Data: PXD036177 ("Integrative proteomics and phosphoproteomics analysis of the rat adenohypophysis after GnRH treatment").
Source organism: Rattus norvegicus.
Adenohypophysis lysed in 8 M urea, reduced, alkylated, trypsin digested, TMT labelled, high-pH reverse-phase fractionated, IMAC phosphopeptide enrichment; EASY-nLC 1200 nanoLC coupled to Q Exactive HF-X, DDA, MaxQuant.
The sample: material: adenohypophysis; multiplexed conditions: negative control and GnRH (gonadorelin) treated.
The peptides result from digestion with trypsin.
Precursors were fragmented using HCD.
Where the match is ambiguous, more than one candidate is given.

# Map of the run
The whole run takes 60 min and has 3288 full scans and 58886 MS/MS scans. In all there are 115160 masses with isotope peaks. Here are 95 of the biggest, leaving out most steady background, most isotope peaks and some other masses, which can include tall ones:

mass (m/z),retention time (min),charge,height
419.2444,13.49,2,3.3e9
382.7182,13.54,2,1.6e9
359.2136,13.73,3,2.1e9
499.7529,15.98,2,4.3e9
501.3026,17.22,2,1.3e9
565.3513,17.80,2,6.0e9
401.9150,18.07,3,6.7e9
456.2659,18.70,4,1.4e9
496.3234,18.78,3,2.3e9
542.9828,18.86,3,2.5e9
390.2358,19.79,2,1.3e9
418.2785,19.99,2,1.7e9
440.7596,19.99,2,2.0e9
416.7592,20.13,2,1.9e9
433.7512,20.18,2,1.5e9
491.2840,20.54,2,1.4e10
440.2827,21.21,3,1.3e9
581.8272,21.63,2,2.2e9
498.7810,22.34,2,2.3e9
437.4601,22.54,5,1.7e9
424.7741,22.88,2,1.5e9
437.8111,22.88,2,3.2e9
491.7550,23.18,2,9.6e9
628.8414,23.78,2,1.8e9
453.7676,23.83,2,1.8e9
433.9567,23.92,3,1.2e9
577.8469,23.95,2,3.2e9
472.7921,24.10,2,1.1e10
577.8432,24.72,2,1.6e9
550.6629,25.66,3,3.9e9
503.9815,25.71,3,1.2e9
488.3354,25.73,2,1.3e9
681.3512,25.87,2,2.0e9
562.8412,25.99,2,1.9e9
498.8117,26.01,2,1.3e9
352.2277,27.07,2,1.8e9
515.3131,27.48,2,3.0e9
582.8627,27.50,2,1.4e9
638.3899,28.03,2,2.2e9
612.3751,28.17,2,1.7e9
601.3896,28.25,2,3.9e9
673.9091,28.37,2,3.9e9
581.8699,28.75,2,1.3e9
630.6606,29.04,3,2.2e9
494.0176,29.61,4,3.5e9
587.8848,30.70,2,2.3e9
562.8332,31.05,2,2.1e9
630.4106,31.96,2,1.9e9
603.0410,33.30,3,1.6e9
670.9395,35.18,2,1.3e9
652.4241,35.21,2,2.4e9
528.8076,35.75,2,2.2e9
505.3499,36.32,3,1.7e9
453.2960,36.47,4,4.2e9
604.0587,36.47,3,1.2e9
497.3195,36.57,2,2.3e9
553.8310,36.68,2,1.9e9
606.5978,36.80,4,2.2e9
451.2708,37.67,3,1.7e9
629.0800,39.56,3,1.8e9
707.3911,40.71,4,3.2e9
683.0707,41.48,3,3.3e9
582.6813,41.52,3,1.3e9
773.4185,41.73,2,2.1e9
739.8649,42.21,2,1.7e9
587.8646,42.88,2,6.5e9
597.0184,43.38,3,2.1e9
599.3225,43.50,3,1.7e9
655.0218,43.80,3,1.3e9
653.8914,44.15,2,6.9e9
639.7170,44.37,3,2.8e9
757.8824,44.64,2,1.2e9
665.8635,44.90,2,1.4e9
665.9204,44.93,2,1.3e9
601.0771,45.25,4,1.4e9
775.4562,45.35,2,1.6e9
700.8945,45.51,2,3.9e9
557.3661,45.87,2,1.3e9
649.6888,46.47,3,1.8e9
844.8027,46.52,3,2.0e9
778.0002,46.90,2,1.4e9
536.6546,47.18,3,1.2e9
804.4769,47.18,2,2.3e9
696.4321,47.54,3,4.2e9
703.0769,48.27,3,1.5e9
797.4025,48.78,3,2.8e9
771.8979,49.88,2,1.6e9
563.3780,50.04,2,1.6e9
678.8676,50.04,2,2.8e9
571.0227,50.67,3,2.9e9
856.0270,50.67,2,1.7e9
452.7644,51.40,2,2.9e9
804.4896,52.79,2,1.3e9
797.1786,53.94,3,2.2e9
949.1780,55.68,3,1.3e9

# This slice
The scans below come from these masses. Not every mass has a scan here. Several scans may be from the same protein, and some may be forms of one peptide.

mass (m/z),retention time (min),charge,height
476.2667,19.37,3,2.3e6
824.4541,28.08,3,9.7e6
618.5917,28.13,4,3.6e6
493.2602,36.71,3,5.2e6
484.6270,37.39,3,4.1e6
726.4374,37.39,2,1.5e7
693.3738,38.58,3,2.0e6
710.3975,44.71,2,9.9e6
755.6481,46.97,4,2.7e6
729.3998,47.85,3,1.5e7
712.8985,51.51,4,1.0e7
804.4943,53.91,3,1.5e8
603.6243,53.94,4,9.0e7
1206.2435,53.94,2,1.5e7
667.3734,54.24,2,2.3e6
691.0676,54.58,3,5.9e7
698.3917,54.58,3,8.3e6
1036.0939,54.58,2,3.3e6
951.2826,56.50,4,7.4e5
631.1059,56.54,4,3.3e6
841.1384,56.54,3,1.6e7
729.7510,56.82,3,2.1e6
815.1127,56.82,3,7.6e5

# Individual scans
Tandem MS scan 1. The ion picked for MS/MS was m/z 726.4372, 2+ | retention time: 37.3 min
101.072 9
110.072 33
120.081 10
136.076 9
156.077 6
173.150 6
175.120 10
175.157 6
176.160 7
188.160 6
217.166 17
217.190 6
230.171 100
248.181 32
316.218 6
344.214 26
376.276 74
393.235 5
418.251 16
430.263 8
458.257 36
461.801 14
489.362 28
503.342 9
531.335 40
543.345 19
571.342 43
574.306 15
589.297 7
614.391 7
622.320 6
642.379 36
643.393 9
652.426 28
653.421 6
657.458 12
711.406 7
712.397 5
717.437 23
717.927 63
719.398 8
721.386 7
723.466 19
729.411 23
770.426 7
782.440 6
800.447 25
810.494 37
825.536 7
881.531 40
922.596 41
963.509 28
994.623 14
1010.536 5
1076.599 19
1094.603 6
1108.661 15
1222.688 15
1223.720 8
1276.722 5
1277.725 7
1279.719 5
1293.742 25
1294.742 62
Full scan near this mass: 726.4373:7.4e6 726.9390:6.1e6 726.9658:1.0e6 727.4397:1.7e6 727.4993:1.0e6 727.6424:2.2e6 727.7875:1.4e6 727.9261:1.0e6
Top candidate: [TMT6plex]-NNLASAYLK[TMT6plex] - very high, 99%
Ions assigned: imm Y at 136.076, whole tag at 230.171, a1 at 316.218, b1 at 344.214, y1 at 376.276, a2 at 430.263, b2 at 458.257, y2 at 489.362, a3 at 543.345, b3 at 571.342, b4 at 642.379, y3 at 652.426, b5-H2O at 711.406, parent-H2O(2+) at 717.437, parent-NH3(2+) at 717.927, y4 at 723.466, b5 at 729.411, b6-H2O at 782.440, b6 at 800.447, y5 at 810.494, y6 at 881.531, b7 at 963.509, y7 at 994.623, b8 at 1076.599, y8 at 1108.661

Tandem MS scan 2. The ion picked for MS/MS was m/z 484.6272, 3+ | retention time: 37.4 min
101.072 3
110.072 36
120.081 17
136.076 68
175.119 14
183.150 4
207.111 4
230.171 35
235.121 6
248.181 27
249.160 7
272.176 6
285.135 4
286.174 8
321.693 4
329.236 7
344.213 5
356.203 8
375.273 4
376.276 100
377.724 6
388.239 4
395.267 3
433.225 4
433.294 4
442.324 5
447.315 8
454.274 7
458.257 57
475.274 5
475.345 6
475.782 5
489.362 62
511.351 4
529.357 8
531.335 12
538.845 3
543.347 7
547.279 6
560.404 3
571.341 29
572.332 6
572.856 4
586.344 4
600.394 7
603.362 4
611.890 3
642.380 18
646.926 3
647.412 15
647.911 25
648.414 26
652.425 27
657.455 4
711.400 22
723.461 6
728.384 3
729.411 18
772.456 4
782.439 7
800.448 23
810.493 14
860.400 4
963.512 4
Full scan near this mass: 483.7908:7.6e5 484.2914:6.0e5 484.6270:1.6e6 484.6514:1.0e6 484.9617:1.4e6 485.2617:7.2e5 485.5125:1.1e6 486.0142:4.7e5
Same neutral mass as scan 1, in a different charge state and at about the same time. The peaks in common include that scan's b5, b6, b7, y1, y2, y3, y4 and y5.
Top candidate: [TMT6plex]-NNLASAYLK[TMT6plex] - very high, 99%
Ions assigned: imm Y at 136.076, whole tag at 230.171, b1 at 344.213, y1 at 376.276, b2 at 458.257, y2 at 489.362, a3 at 543.347, b3 at 571.341, b4 at 642.380, y3 at 652.425, b5-H2O at 711.400, y4 at 723.461, b5 at 729.411, a6 at 772.456, b6-H2O at 782.439, b6 at 800.448, y5 at 810.493, b7 at 963.512

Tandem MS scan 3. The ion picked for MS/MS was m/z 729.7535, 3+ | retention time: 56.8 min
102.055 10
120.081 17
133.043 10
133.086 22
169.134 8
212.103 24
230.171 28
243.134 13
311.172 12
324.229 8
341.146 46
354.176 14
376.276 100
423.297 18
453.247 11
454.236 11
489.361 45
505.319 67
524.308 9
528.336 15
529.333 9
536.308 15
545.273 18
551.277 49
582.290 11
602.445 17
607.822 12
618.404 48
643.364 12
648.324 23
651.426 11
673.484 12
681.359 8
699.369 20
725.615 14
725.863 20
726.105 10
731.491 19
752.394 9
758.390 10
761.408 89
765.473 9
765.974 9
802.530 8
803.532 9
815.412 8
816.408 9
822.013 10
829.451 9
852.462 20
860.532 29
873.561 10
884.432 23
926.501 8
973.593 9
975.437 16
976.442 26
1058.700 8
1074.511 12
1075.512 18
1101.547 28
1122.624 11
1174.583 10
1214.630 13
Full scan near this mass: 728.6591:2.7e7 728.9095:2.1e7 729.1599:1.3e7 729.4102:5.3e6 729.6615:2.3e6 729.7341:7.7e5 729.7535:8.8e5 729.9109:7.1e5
Top candidate: [TMT6plex]-MTADLPNELIELLEK[TMT6plex] - very high, 99%
Ions assigned: imm E at 102.055, whole tag at 230.171, int PNE at 341.146, y1 at 376.276, y2 at 505.319, y3 at 618.404, b4 at 648.324, y4 at 731.491, b5 at 761.408, y5 at 860.532, b8 at 1101.547, b9 at 1214.630

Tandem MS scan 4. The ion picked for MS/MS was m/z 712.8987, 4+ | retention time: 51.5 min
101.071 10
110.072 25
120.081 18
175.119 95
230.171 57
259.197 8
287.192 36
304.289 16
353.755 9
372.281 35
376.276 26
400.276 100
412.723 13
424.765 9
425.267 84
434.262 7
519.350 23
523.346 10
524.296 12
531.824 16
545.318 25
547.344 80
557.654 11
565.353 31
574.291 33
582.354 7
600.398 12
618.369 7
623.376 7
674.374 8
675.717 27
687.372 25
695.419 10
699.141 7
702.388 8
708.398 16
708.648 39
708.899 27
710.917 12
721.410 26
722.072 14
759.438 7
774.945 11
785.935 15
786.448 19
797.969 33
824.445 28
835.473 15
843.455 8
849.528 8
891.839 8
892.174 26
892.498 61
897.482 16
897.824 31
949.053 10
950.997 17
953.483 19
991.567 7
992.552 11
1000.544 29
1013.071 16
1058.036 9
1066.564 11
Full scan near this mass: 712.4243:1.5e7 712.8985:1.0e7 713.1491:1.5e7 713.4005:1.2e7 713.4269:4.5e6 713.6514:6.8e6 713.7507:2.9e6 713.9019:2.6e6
Top candidate: no confident match

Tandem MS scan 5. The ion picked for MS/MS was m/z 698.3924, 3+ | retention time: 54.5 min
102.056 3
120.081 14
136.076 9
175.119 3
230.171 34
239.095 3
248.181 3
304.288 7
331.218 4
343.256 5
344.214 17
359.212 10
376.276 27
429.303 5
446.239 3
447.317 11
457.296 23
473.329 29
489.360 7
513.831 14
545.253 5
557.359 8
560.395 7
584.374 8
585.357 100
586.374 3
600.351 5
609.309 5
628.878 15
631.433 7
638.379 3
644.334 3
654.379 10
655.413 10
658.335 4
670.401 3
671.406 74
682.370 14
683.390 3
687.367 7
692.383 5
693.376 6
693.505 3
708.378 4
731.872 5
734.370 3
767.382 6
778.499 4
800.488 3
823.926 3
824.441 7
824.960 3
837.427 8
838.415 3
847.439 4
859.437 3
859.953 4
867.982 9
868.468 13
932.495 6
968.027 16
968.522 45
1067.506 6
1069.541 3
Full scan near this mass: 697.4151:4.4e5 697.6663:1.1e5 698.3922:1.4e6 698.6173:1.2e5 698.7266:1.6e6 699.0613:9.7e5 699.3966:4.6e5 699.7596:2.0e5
Top candidate: none found

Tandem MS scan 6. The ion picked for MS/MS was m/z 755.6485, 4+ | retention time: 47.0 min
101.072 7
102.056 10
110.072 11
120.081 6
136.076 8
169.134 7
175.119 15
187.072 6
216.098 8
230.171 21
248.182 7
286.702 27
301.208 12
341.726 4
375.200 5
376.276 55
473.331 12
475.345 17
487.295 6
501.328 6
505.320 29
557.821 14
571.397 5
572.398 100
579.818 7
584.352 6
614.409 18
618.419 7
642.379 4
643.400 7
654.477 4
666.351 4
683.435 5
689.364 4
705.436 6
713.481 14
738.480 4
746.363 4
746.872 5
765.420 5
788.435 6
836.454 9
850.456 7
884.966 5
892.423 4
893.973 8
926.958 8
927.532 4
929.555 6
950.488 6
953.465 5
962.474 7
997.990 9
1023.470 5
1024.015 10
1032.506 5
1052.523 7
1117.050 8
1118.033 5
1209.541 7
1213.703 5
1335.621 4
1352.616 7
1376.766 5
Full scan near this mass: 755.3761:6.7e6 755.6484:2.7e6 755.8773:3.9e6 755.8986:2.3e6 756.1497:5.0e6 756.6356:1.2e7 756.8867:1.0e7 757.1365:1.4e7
Top candidate: [TMT6plex]-TVALVTDNAVYHWSMEGESQPVK[TMT6plex] - very high, 99%
Ions assigned: imm Q at 101.072, imm E at 102.056, imm H at 110.072, imm Y at 136.076, int EG at 187.072, int SQ at 216.098, whole tag at 230.171, y3(2+) at 286.702, y1 at 376.276, a3 at 473.331, y2 at 475.345, b3 at 501.328, y3 at 572.398, b4 at 614.409, y4-NH3 at 683.435, b5 at 713.481, b13(2+) at 850.456, b14-H2O(2+) at 884.966, b14(2+) at 893.973, b7 at 929.555, b15-H2O(2+) at 950.488, b16(2+) at 1024.015, b17(2+) at 1052.523, b18(2+) at 1117.050, b10 at 1213.703, b11 at 1376.766

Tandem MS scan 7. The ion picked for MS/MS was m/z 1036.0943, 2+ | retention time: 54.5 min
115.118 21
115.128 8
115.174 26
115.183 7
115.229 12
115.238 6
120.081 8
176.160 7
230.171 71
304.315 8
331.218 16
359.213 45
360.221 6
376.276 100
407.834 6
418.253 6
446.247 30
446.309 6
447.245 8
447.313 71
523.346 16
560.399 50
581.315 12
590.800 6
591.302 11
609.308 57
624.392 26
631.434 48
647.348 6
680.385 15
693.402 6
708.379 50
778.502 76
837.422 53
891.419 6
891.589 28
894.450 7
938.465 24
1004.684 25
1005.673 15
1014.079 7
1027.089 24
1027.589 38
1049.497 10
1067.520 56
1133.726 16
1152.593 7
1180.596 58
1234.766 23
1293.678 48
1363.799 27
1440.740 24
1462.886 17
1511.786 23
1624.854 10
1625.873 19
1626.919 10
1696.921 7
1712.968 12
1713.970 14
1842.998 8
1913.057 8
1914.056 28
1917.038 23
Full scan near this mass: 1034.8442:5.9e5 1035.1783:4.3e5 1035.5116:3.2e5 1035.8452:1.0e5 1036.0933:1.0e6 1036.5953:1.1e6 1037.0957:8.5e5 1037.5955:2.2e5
Top candidate: [TMT6plex]-ESYVETELIFALAK[TMT6plex] - very high, 99%
Ions assigned: imm F at 120.081, whole tag at 230.171, a1 at 331.218, b1 at 359.213, y1 at 376.276, a2 at 418.253, b2 at 446.247, y2 at 447.313, y3 at 560.399, a3 at 581.315, b3-H2O at 591.302, b3 at 609.308, y4 at 631.434, a4 at 680.385, b4 at 708.379, y5 at 778.502, b5 at 837.422, y6 at 891.589, b6 at 938.465, y7 at 1004.684, parent-H2O(2+) at 1027.089, parent-NH3(2+) at 1027.589, b7-H2O at 1049.497, b7 at 1067.520, y8 at 1133.726, a8 at 1152.593, b8 at 1180.596, y9 at 1234.766, b9 at 1293.678, y10 at 1363.799, b10 at 1440.740, y11 at 1462.886, b11 at 1511.786, b12 at 1624.854, y13 at 1712.968, y13+i at 1713.970

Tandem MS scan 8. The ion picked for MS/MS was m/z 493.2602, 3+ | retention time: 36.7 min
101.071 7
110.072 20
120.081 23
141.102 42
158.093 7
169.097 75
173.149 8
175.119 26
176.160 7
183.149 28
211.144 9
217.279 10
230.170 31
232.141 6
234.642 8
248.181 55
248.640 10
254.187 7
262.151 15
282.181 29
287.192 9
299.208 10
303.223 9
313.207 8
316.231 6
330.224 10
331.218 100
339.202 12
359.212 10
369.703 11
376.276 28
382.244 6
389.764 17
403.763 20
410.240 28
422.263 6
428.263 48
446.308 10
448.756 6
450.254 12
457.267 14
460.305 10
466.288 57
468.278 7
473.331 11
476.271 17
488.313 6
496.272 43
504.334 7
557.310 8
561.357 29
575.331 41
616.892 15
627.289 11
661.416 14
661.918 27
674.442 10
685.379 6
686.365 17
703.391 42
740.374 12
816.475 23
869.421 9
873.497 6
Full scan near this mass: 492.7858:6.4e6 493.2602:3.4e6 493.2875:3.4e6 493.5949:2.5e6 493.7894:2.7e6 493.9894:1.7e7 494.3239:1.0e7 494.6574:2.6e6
Top candidate: [TMT6plex]-EHLELFW[Dioxidation]SR - high, 85%
Ions assigned: imm H at 110.072, imm F at 120.081, y1-NH3 at 158.093, y1 at 175.119, whole tag at 230.170, b2(2+) at 248.640, y2 at 262.151, a1 at 331.218, b1 at 359.212, b4(2+) at 369.703, a2 at 468.278, b2 at 496.272, y4 at 627.289, y5 at 740.374, y6 at 869.421

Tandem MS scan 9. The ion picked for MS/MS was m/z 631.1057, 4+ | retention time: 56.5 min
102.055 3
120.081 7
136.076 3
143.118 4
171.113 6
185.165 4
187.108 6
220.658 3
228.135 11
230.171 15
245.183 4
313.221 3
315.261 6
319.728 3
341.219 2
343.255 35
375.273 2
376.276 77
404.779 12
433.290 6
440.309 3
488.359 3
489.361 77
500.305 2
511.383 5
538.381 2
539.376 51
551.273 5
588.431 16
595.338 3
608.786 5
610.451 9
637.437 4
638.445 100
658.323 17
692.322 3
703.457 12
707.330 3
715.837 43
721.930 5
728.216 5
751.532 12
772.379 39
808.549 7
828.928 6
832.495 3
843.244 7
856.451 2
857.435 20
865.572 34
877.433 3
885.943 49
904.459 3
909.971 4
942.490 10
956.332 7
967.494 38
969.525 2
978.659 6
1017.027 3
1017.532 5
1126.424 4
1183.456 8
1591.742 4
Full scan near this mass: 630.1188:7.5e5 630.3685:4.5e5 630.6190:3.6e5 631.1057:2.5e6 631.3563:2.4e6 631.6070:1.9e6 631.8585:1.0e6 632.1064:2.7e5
Top candidate: [TMT6plex]-LPVVIGGLLDVDC[Carbamidomethyl]SEDVIK[TMT6plex] plus a sodium ion in place of a proton (+21.982 Da), site not determined - high, 90%
Ions assigned: imm E at 102.055, int IG-CO at 143.118, int IG at 171.113, int IGG at 228.135, whole tag at 230.171, y2(2+) at 245.183, a1 at 315.261, int IGGL at 341.219, b1 at 343.255, y1 at 376.276, b2 at 440.309, y2 at 489.361, a3 at 511.383, b3 at 539.376, y3 at 588.431, y8(2+) at 608.786, a4 at 610.451, b4 at 638.445, y9(2+) at 658.323, y4 at 703.457, y10-NH3(2+) at 707.330, y10(2+) at 715.837, b5 at 751.532, y11(2+) at 772.379, b6 at 808.549, y12(2+) at 828.928, y5 at 832.495, y13(2+) at 857.435, b7 at 865.572, y14-NH3(2+) at 877.433, y14(2+) at 885.943, y15(2+) at 942.490, b8 at 978.659

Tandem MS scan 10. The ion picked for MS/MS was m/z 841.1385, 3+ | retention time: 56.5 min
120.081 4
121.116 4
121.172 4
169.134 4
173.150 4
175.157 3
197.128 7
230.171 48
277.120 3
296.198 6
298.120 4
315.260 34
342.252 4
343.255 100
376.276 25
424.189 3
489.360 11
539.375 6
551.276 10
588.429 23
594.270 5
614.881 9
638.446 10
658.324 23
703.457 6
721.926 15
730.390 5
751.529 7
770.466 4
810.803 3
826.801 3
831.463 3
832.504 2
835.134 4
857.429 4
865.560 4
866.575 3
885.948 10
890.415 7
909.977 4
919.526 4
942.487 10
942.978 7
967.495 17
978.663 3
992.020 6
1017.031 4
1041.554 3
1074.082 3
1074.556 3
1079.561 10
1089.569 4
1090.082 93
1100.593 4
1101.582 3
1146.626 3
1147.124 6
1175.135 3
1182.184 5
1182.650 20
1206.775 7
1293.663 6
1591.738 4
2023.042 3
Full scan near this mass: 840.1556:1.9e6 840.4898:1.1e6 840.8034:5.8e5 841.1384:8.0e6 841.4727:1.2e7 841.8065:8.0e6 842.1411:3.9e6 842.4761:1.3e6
The same neutral mass as scan 9, at another charge and at about the same time. Recurring here: scan 9's y2, y3, y4, y5, y9(2+), y13(2+), y14(2+) and y15(2+).
Top candidate: [TMT6plex]-LPVVIGGLLDVDC[Carbamidomethyl]SEDVIK[TMT6plex] + a sodium ion in place of a proton (+21.982 Da) (site open) - high, 90%
Ions assigned: int PV-CO at 169.134, int PV at 197.128, whole tag at 230.171, int PVV at 296.198, a1 at 315.260, b1 at 343.255, y1 at 376.276, y2 at 489.360, b3 at 539.375, y3 at 588.429, b4 at 638.446, y9(2+) at 658.324, y4 at 703.457, b5 at 751.529, y5 at 832.504, parent-H2O(3+) at 835.134, y13(2+) at 857.429, y14(2+) at 885.948, y6 at 919.526, y15(2+) at 942.487, b8 at 978.663, y16(2+) at 992.020, y17(2+) at 1041.554, y7 at 1079.561, y18(2+) at 1090.082, b10 at 1206.775

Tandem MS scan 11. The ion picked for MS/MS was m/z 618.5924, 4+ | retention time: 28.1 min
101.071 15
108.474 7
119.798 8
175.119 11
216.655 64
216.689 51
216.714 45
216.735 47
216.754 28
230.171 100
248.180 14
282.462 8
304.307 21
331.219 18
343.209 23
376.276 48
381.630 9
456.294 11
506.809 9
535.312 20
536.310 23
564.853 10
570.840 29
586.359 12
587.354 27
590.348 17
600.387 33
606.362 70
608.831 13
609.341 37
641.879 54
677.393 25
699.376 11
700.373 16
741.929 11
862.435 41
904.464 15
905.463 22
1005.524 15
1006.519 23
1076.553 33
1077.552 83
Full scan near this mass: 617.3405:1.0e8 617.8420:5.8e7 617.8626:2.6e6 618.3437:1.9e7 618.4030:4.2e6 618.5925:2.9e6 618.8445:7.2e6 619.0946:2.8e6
Top candidate: [TMT6plex]-K[TMT6plex]GPEAAGAAAAQQGGYEIPAR - high, 90%
Ions assigned: imm Q at 101.071, y1 at 175.119, whole tag at 230.171, y3 at 343.209, y4 at 456.294, b6(2+) at 506.809, b8(2+) at 570.840, b9(2+) at 606.362, b10(2+) at 641.879, b11(2+) at 677.393, y8 at 862.435, y19-H2O(2+) at 905.463

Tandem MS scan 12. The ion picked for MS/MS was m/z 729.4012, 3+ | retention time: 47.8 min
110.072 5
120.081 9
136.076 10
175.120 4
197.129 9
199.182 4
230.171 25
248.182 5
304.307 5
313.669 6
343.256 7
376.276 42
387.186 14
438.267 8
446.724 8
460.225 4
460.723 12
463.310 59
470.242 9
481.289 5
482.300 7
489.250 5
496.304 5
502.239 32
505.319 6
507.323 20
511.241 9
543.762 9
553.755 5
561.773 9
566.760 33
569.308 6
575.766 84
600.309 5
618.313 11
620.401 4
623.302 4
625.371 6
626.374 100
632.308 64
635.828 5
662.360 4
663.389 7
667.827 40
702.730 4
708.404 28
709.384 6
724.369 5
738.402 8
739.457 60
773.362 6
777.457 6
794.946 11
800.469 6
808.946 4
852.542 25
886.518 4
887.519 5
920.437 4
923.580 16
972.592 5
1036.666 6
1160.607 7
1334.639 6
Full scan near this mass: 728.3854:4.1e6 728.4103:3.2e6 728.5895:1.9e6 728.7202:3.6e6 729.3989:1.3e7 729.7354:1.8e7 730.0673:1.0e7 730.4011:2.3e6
Top candidate: [TMT6plex]-AHMGM[Oxidation]FTELAILYSK[TMT6plex] - very high, 98%
Ions assigned: imm H at 110.072, imm F at 120.081, imm Y at 136.076, whole tag at 230.171, b4(2+) at 313.669, y1 at 376.276, b5(2+) at 387.186, b2 at 438.267, b6(2+) at 460.723, y2 at 463.310, b7-H2O(2+) at 502.239, b7(2+) at 511.241, b8-H2O(2+) at 566.760, b3 at 569.308, b8(2+) at 575.766, b9-H2O(2+) at 623.302, y9-NH3(2+) at 625.371, y3 at 626.374, b9(2+) at 632.308, b10(2+) at 667.827, b11(2+) at 724.369, y4 at 739.457, b5 at 773.362, y5 at 852.542, b6 at 920.437, y6 at 923.580, y7 at 1036.666, b10 at 1334.639

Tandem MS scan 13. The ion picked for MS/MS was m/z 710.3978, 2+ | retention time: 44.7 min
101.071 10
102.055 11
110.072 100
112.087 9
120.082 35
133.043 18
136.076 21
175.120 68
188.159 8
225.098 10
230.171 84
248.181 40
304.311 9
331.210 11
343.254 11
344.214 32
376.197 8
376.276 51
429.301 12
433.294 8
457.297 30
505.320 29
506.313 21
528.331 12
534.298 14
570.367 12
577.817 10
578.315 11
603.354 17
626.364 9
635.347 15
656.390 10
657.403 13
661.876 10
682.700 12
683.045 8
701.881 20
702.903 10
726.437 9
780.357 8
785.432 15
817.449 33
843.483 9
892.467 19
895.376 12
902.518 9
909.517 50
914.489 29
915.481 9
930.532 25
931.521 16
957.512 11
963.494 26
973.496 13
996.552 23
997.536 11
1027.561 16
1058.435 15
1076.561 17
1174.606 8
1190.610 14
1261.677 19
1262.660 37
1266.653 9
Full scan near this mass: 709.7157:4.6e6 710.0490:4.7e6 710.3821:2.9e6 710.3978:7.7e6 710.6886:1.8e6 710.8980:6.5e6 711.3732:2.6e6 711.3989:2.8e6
Top candidate: [TMT6plex]-NLAGAEELFAR - very high, 99%
Ions assigned: imm E at 102.055, imm R-NH3 at 112.087, imm F at 120.082, y1 at 175.120, whole tag at 230.171, b1 at 344.214, y3-NH3 at 376.197, a2 at 429.301, b2 at 457.297, y4 at 506.313, b3 at 528.331, y5 at 635.347, b5 at 656.390, parent-NH3(2+) at 701.881, b6 at 785.432, y8 at 892.467, b7 at 914.489, y9 at 963.494, b8 at 1027.561, y10 at 1076.561

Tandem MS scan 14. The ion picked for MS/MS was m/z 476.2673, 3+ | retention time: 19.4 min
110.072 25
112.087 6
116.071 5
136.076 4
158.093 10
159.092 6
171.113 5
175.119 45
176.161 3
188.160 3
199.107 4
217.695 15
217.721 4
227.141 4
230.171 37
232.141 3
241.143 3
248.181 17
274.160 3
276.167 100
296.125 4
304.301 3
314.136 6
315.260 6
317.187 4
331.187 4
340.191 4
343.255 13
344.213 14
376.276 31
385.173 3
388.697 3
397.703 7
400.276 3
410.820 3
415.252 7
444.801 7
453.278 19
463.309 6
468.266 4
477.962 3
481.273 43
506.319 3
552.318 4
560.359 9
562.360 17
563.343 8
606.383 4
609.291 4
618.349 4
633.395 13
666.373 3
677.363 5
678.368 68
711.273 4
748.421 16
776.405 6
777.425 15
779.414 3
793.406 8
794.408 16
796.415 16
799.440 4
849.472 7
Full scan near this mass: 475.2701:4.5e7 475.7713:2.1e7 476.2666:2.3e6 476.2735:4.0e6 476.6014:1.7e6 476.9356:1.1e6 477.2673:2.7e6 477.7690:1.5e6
Top candidate: [TMT6plex]-NHPTDAWK[TMT6plex] - very high, 99%
Ions assigned: imm H at 110.072, imm W at 159.092, whole tag at 230.171, b2(2+) at 241.143, int PTD-H2O at 296.125, int PTD at 314.136, b4-H2O(2+) at 331.187, b4(2+) at 340.191, b1 at 344.213, y1 at 376.276, int PTDA at 385.173, b5-H2O(2+) at 388.697, b5(2+) at 397.703, a2 at 453.278, b2 at 481.273, y2 at 562.360, y3 at 633.395, y4 at 748.421, b5 at 794.408, y5 at 849.472

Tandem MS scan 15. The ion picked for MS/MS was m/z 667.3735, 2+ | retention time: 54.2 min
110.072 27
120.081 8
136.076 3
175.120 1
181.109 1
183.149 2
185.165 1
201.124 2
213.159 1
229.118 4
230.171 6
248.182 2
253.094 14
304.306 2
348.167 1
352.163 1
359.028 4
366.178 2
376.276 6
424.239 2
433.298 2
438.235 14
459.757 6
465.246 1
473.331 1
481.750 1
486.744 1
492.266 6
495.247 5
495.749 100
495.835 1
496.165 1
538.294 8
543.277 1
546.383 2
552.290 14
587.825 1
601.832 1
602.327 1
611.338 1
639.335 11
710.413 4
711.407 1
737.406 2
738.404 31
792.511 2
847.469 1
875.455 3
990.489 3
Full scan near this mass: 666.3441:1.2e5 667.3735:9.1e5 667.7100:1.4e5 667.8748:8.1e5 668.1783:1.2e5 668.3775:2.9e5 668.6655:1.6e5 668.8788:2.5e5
Top candidate: [TMT6plex]-FDFVHDLVL - very high, 99%
Ions assigned: imm H at 110.072, imm F at 120.081, int DL-CO at 201.124, y2-H2O at 213.159, int DL at 229.118, whole tag at 230.171, int HD at 253.094, int VHD at 352.163, int HDL at 366.178, b5(2+) at 438.235, int VHDL at 465.246, b6-H2O(2+) at 486.744, b2 at 492.266, b6(2+) at 495.749, b7(2+) at 552.290, a3 at 611.338, b3 at 639.335, a4 at 710.413, b4 at 738.404, a5 at 847.469, b5 at 875.455, b6 at 990.489

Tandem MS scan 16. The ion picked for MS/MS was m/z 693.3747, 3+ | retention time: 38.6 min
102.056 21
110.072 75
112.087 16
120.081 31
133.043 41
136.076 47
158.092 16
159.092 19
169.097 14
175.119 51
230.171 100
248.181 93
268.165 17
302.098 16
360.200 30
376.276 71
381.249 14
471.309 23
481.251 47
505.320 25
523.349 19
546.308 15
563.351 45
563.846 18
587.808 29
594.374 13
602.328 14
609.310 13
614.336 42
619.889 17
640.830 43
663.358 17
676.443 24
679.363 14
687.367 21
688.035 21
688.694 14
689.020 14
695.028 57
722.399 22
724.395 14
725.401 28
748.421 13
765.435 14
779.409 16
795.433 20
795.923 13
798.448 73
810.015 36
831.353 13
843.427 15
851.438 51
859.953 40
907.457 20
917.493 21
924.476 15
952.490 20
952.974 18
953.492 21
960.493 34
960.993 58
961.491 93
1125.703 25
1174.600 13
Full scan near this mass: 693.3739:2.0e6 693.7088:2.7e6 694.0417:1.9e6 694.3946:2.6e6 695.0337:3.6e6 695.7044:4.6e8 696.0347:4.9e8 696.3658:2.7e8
Top candidate: [TMT6plex]-YESLELC[Carbamidomethyl]RPVLQ[Deamidated]QGR - high, 90%
Ions assigned: imm E at 102.056, imm R-NH3 at 112.087, imm C(cam) at 133.043, imm Y at 136.076, y1-NH3 at 158.092, y1 at 175.119, whole tag at 230.171, y3 at 360.200, y5 at 602.328, b3 at 609.310, y10(2+) at 614.336, b8(2+) at 640.830, parent-H2O(3+) at 687.367, b4 at 722.399, b11(2+) at 795.433, y7 at 798.448, b5 at 851.438, b12(2+) at 859.953, b14(2+) at 952.490

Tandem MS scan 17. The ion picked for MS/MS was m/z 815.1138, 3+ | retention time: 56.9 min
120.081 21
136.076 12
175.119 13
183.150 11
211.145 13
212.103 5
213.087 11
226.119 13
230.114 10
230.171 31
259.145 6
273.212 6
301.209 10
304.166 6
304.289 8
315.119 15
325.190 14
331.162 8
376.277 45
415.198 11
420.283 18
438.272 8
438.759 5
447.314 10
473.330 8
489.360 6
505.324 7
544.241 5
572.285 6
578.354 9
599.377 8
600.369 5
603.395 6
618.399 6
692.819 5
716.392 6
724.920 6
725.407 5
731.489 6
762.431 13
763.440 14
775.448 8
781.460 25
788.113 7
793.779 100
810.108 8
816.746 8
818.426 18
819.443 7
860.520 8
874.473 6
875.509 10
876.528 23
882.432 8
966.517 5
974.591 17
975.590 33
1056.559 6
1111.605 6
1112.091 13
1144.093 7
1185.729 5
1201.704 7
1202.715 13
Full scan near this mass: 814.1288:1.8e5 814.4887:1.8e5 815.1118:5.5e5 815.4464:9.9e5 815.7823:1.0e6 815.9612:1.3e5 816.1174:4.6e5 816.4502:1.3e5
Against scan 3, the neutral mass is about 256.08 Da heavier. The two peak together, so the shorter may have broken off the longer in the ion source. Recurring here: that scan's y1, y2, y3, y4 and y5.
Top candidate: [TMT6plex]-AFM[Oxidation]TADLPNELIELLEK[TMT6plex] + a sodium ion in place of a proton (+21.982 Da) (site open) - high, 90%
Ions assigned: imm F at 120.081, whole tag at 230.171, a1 at 273.212, b1 at 301.209, int LPN at 325.190, y1 at 376.277, a2 at 420.283, y2 at 505.324, y3 at 618.399, y10-NH3(2+) at 716.392, y10(2+) at 724.920, y4 at 731.489, y11(2+) at 781.460, parent-CH4SO(3+) at 793.779, b6-CH4SO at 818.426, y5 at 860.520, y13(2+) at 874.473, b6 at 882.432

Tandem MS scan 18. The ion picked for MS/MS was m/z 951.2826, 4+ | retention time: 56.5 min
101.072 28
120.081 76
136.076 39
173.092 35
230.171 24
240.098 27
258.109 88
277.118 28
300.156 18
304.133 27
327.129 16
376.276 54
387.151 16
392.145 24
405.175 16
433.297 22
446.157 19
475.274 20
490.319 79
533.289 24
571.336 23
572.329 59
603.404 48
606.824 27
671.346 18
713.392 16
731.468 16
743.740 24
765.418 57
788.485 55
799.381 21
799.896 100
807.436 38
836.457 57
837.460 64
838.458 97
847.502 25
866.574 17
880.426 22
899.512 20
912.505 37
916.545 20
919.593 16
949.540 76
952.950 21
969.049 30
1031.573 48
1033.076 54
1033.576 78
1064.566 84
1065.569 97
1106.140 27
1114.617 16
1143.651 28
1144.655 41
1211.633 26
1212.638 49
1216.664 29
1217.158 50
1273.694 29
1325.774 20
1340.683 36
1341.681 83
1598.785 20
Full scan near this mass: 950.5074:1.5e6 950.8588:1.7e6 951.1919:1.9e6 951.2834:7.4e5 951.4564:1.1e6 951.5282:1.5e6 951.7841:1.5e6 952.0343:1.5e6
Top candidate: [TMT6plex]-RFQSVPAQPGQTSPLLQYFGILLDQGQLNK[TMT6plex] - very high, 99%
Ions assigned: imm Q at 101.072, imm F at 120.081, imm Y at 136.076, whole tag at 230.171, y1 at 376.276, y2 at 490.319, b8(2+) at 572.329, y3 at 603.404, b11(2+) at 713.392, y4 at 731.468, y5 at 788.485, b13(2+) at 807.436, b5 at 847.502, y6-NH3 at 899.512, b15(2+) at 912.505, y6 at 916.545, b16(2+) at 969.049, y7 at 1031.573, b17(2+) at 1033.076, b17(2+)+i at 1033.576, b18(2+) at 1114.617, b8 at 1143.651, y8 at 1144.655, b20(2+) at 1216.664, b20(2+)+i at 1217.158

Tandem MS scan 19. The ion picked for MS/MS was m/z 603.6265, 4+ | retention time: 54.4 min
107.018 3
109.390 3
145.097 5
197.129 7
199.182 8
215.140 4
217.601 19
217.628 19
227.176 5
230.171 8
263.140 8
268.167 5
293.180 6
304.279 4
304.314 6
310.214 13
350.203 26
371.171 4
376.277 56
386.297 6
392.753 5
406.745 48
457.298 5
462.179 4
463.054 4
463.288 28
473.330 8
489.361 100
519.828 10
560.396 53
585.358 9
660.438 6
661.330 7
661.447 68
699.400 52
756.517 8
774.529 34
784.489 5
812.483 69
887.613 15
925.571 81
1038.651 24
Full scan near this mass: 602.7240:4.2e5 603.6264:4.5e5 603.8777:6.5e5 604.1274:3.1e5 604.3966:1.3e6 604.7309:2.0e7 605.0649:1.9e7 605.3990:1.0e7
Top candidate: [TMT6plex]-NLQNLLILTAIK[TMT6plex]ADRTR - high, 90%
Ions assigned: whole tag at 230.171, b2 at 457.298, b3 at 585.358, b4 at 699.400, a5 at 784.489, b5 at 812.483, b6 at 925.571, b7 at 1038.651

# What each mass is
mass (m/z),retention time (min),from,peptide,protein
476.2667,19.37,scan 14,[TMT6plex]-NHPTDAWK[TMT6plex],Cltc
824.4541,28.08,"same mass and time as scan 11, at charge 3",[TMT6plex]-K[TMT6plex]GPEAAGAAAAQQGGYEIPAR,Klc3
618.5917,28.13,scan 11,[TMT6plex]-K[TMT6plex]GPEAAGAAAAQQGGYEIPAR,Klc3
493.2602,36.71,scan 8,[TMT6plex]-EHLELFW[Dioxidation]SR,Cltc
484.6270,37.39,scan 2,[TMT6plex]-NNLASAYLK[TMT6plex],Klc3
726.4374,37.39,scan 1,[TMT6plex]-NNLASAYLK[TMT6plex],Klc3
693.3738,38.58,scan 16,[TMT6plex]-YESLELC[Carbamidomethyl]RPVLQ[Deamidated]QGR,Cltc
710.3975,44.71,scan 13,[TMT6plex]-NLAGAEELFAR,Cltc
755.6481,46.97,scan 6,[TMT6plex]-TVALVTDNAVYHWSMEGESQPVK[TMT6plex],Cltc
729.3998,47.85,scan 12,[TMT6plex]-AHMGM[Oxidation]FTELAILYSK[TMT6plex],Cltc
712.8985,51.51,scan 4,unknown,-
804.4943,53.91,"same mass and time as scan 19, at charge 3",[TMT6plex]-NLQNLLILTAIK[TMT6plex]ADRTR,Cltc
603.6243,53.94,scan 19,[TMT6plex]-NLQNLLILTAIK[TMT6plex]ADRTR,Cltc
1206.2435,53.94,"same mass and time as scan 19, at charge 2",[TMT6plex]-NLQNLLILTAIK[TMT6plex]ADRTR,Cltc
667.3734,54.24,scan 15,[TMT6plex]-FDFVHDLVL,Cltc
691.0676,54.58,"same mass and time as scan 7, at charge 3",[TMT6plex]-ESYVETELIFALAK[TMT6plex],Cltc
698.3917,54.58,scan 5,unknown,-
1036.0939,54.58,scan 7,[TMT6plex]-ESYVETELIFALAK[TMT6plex],Cltc
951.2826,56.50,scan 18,[TMT6plex]-RFQSVPAQPGQTSPLLQYFGILLDQGQLNK[TMT6plex],Cltc
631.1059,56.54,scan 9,"[TMT6plex]-LPVVIGGLLDVDC[Carbamidomethyl]SEDVIK[TMT6plex], carrying a sodium ion in place of a proton (+21.982 Da) at an undetermined site",Cltc
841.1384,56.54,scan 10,[TMT6plex]-LPVVIGGLLDVDC[Carbamidomethyl]SEDVIK[TMT6plex] + a sodium ion in place of a proton (+21.982 Da) (site open),Cltc
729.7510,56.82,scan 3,[TMT6plex]-MTADLPNELIELLEK[TMT6plex],Cltc
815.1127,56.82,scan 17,[TMT6plex]-AFM[Oxidation]TADLPNELIELLEK[TMT6plex] with a sodium ion in place of a proton (+21.982 Da); the site is not settled,Cltc

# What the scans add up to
- Scans 1, 2 and 11: 2 peptides of Kinesin light chain 3 (Klc3, Q68G30). These scans cover residues 186-206 and 379-387 of its 505 residues.
- Scans 3, 6, 7, 8, 9, 10, 12, 13, 14, 15, 16, 17, 18 and 19: 13 peptides of Clathrin heavy chain 1 (Cltc, P11442). These scans cover residues 118-140, 356-366, 400-444, 781-789, 812-830, 994-1010, 1023-1039, 1166-1179, 1312-1326, 1334-1342 and 1380-1387 of its 1675 residues.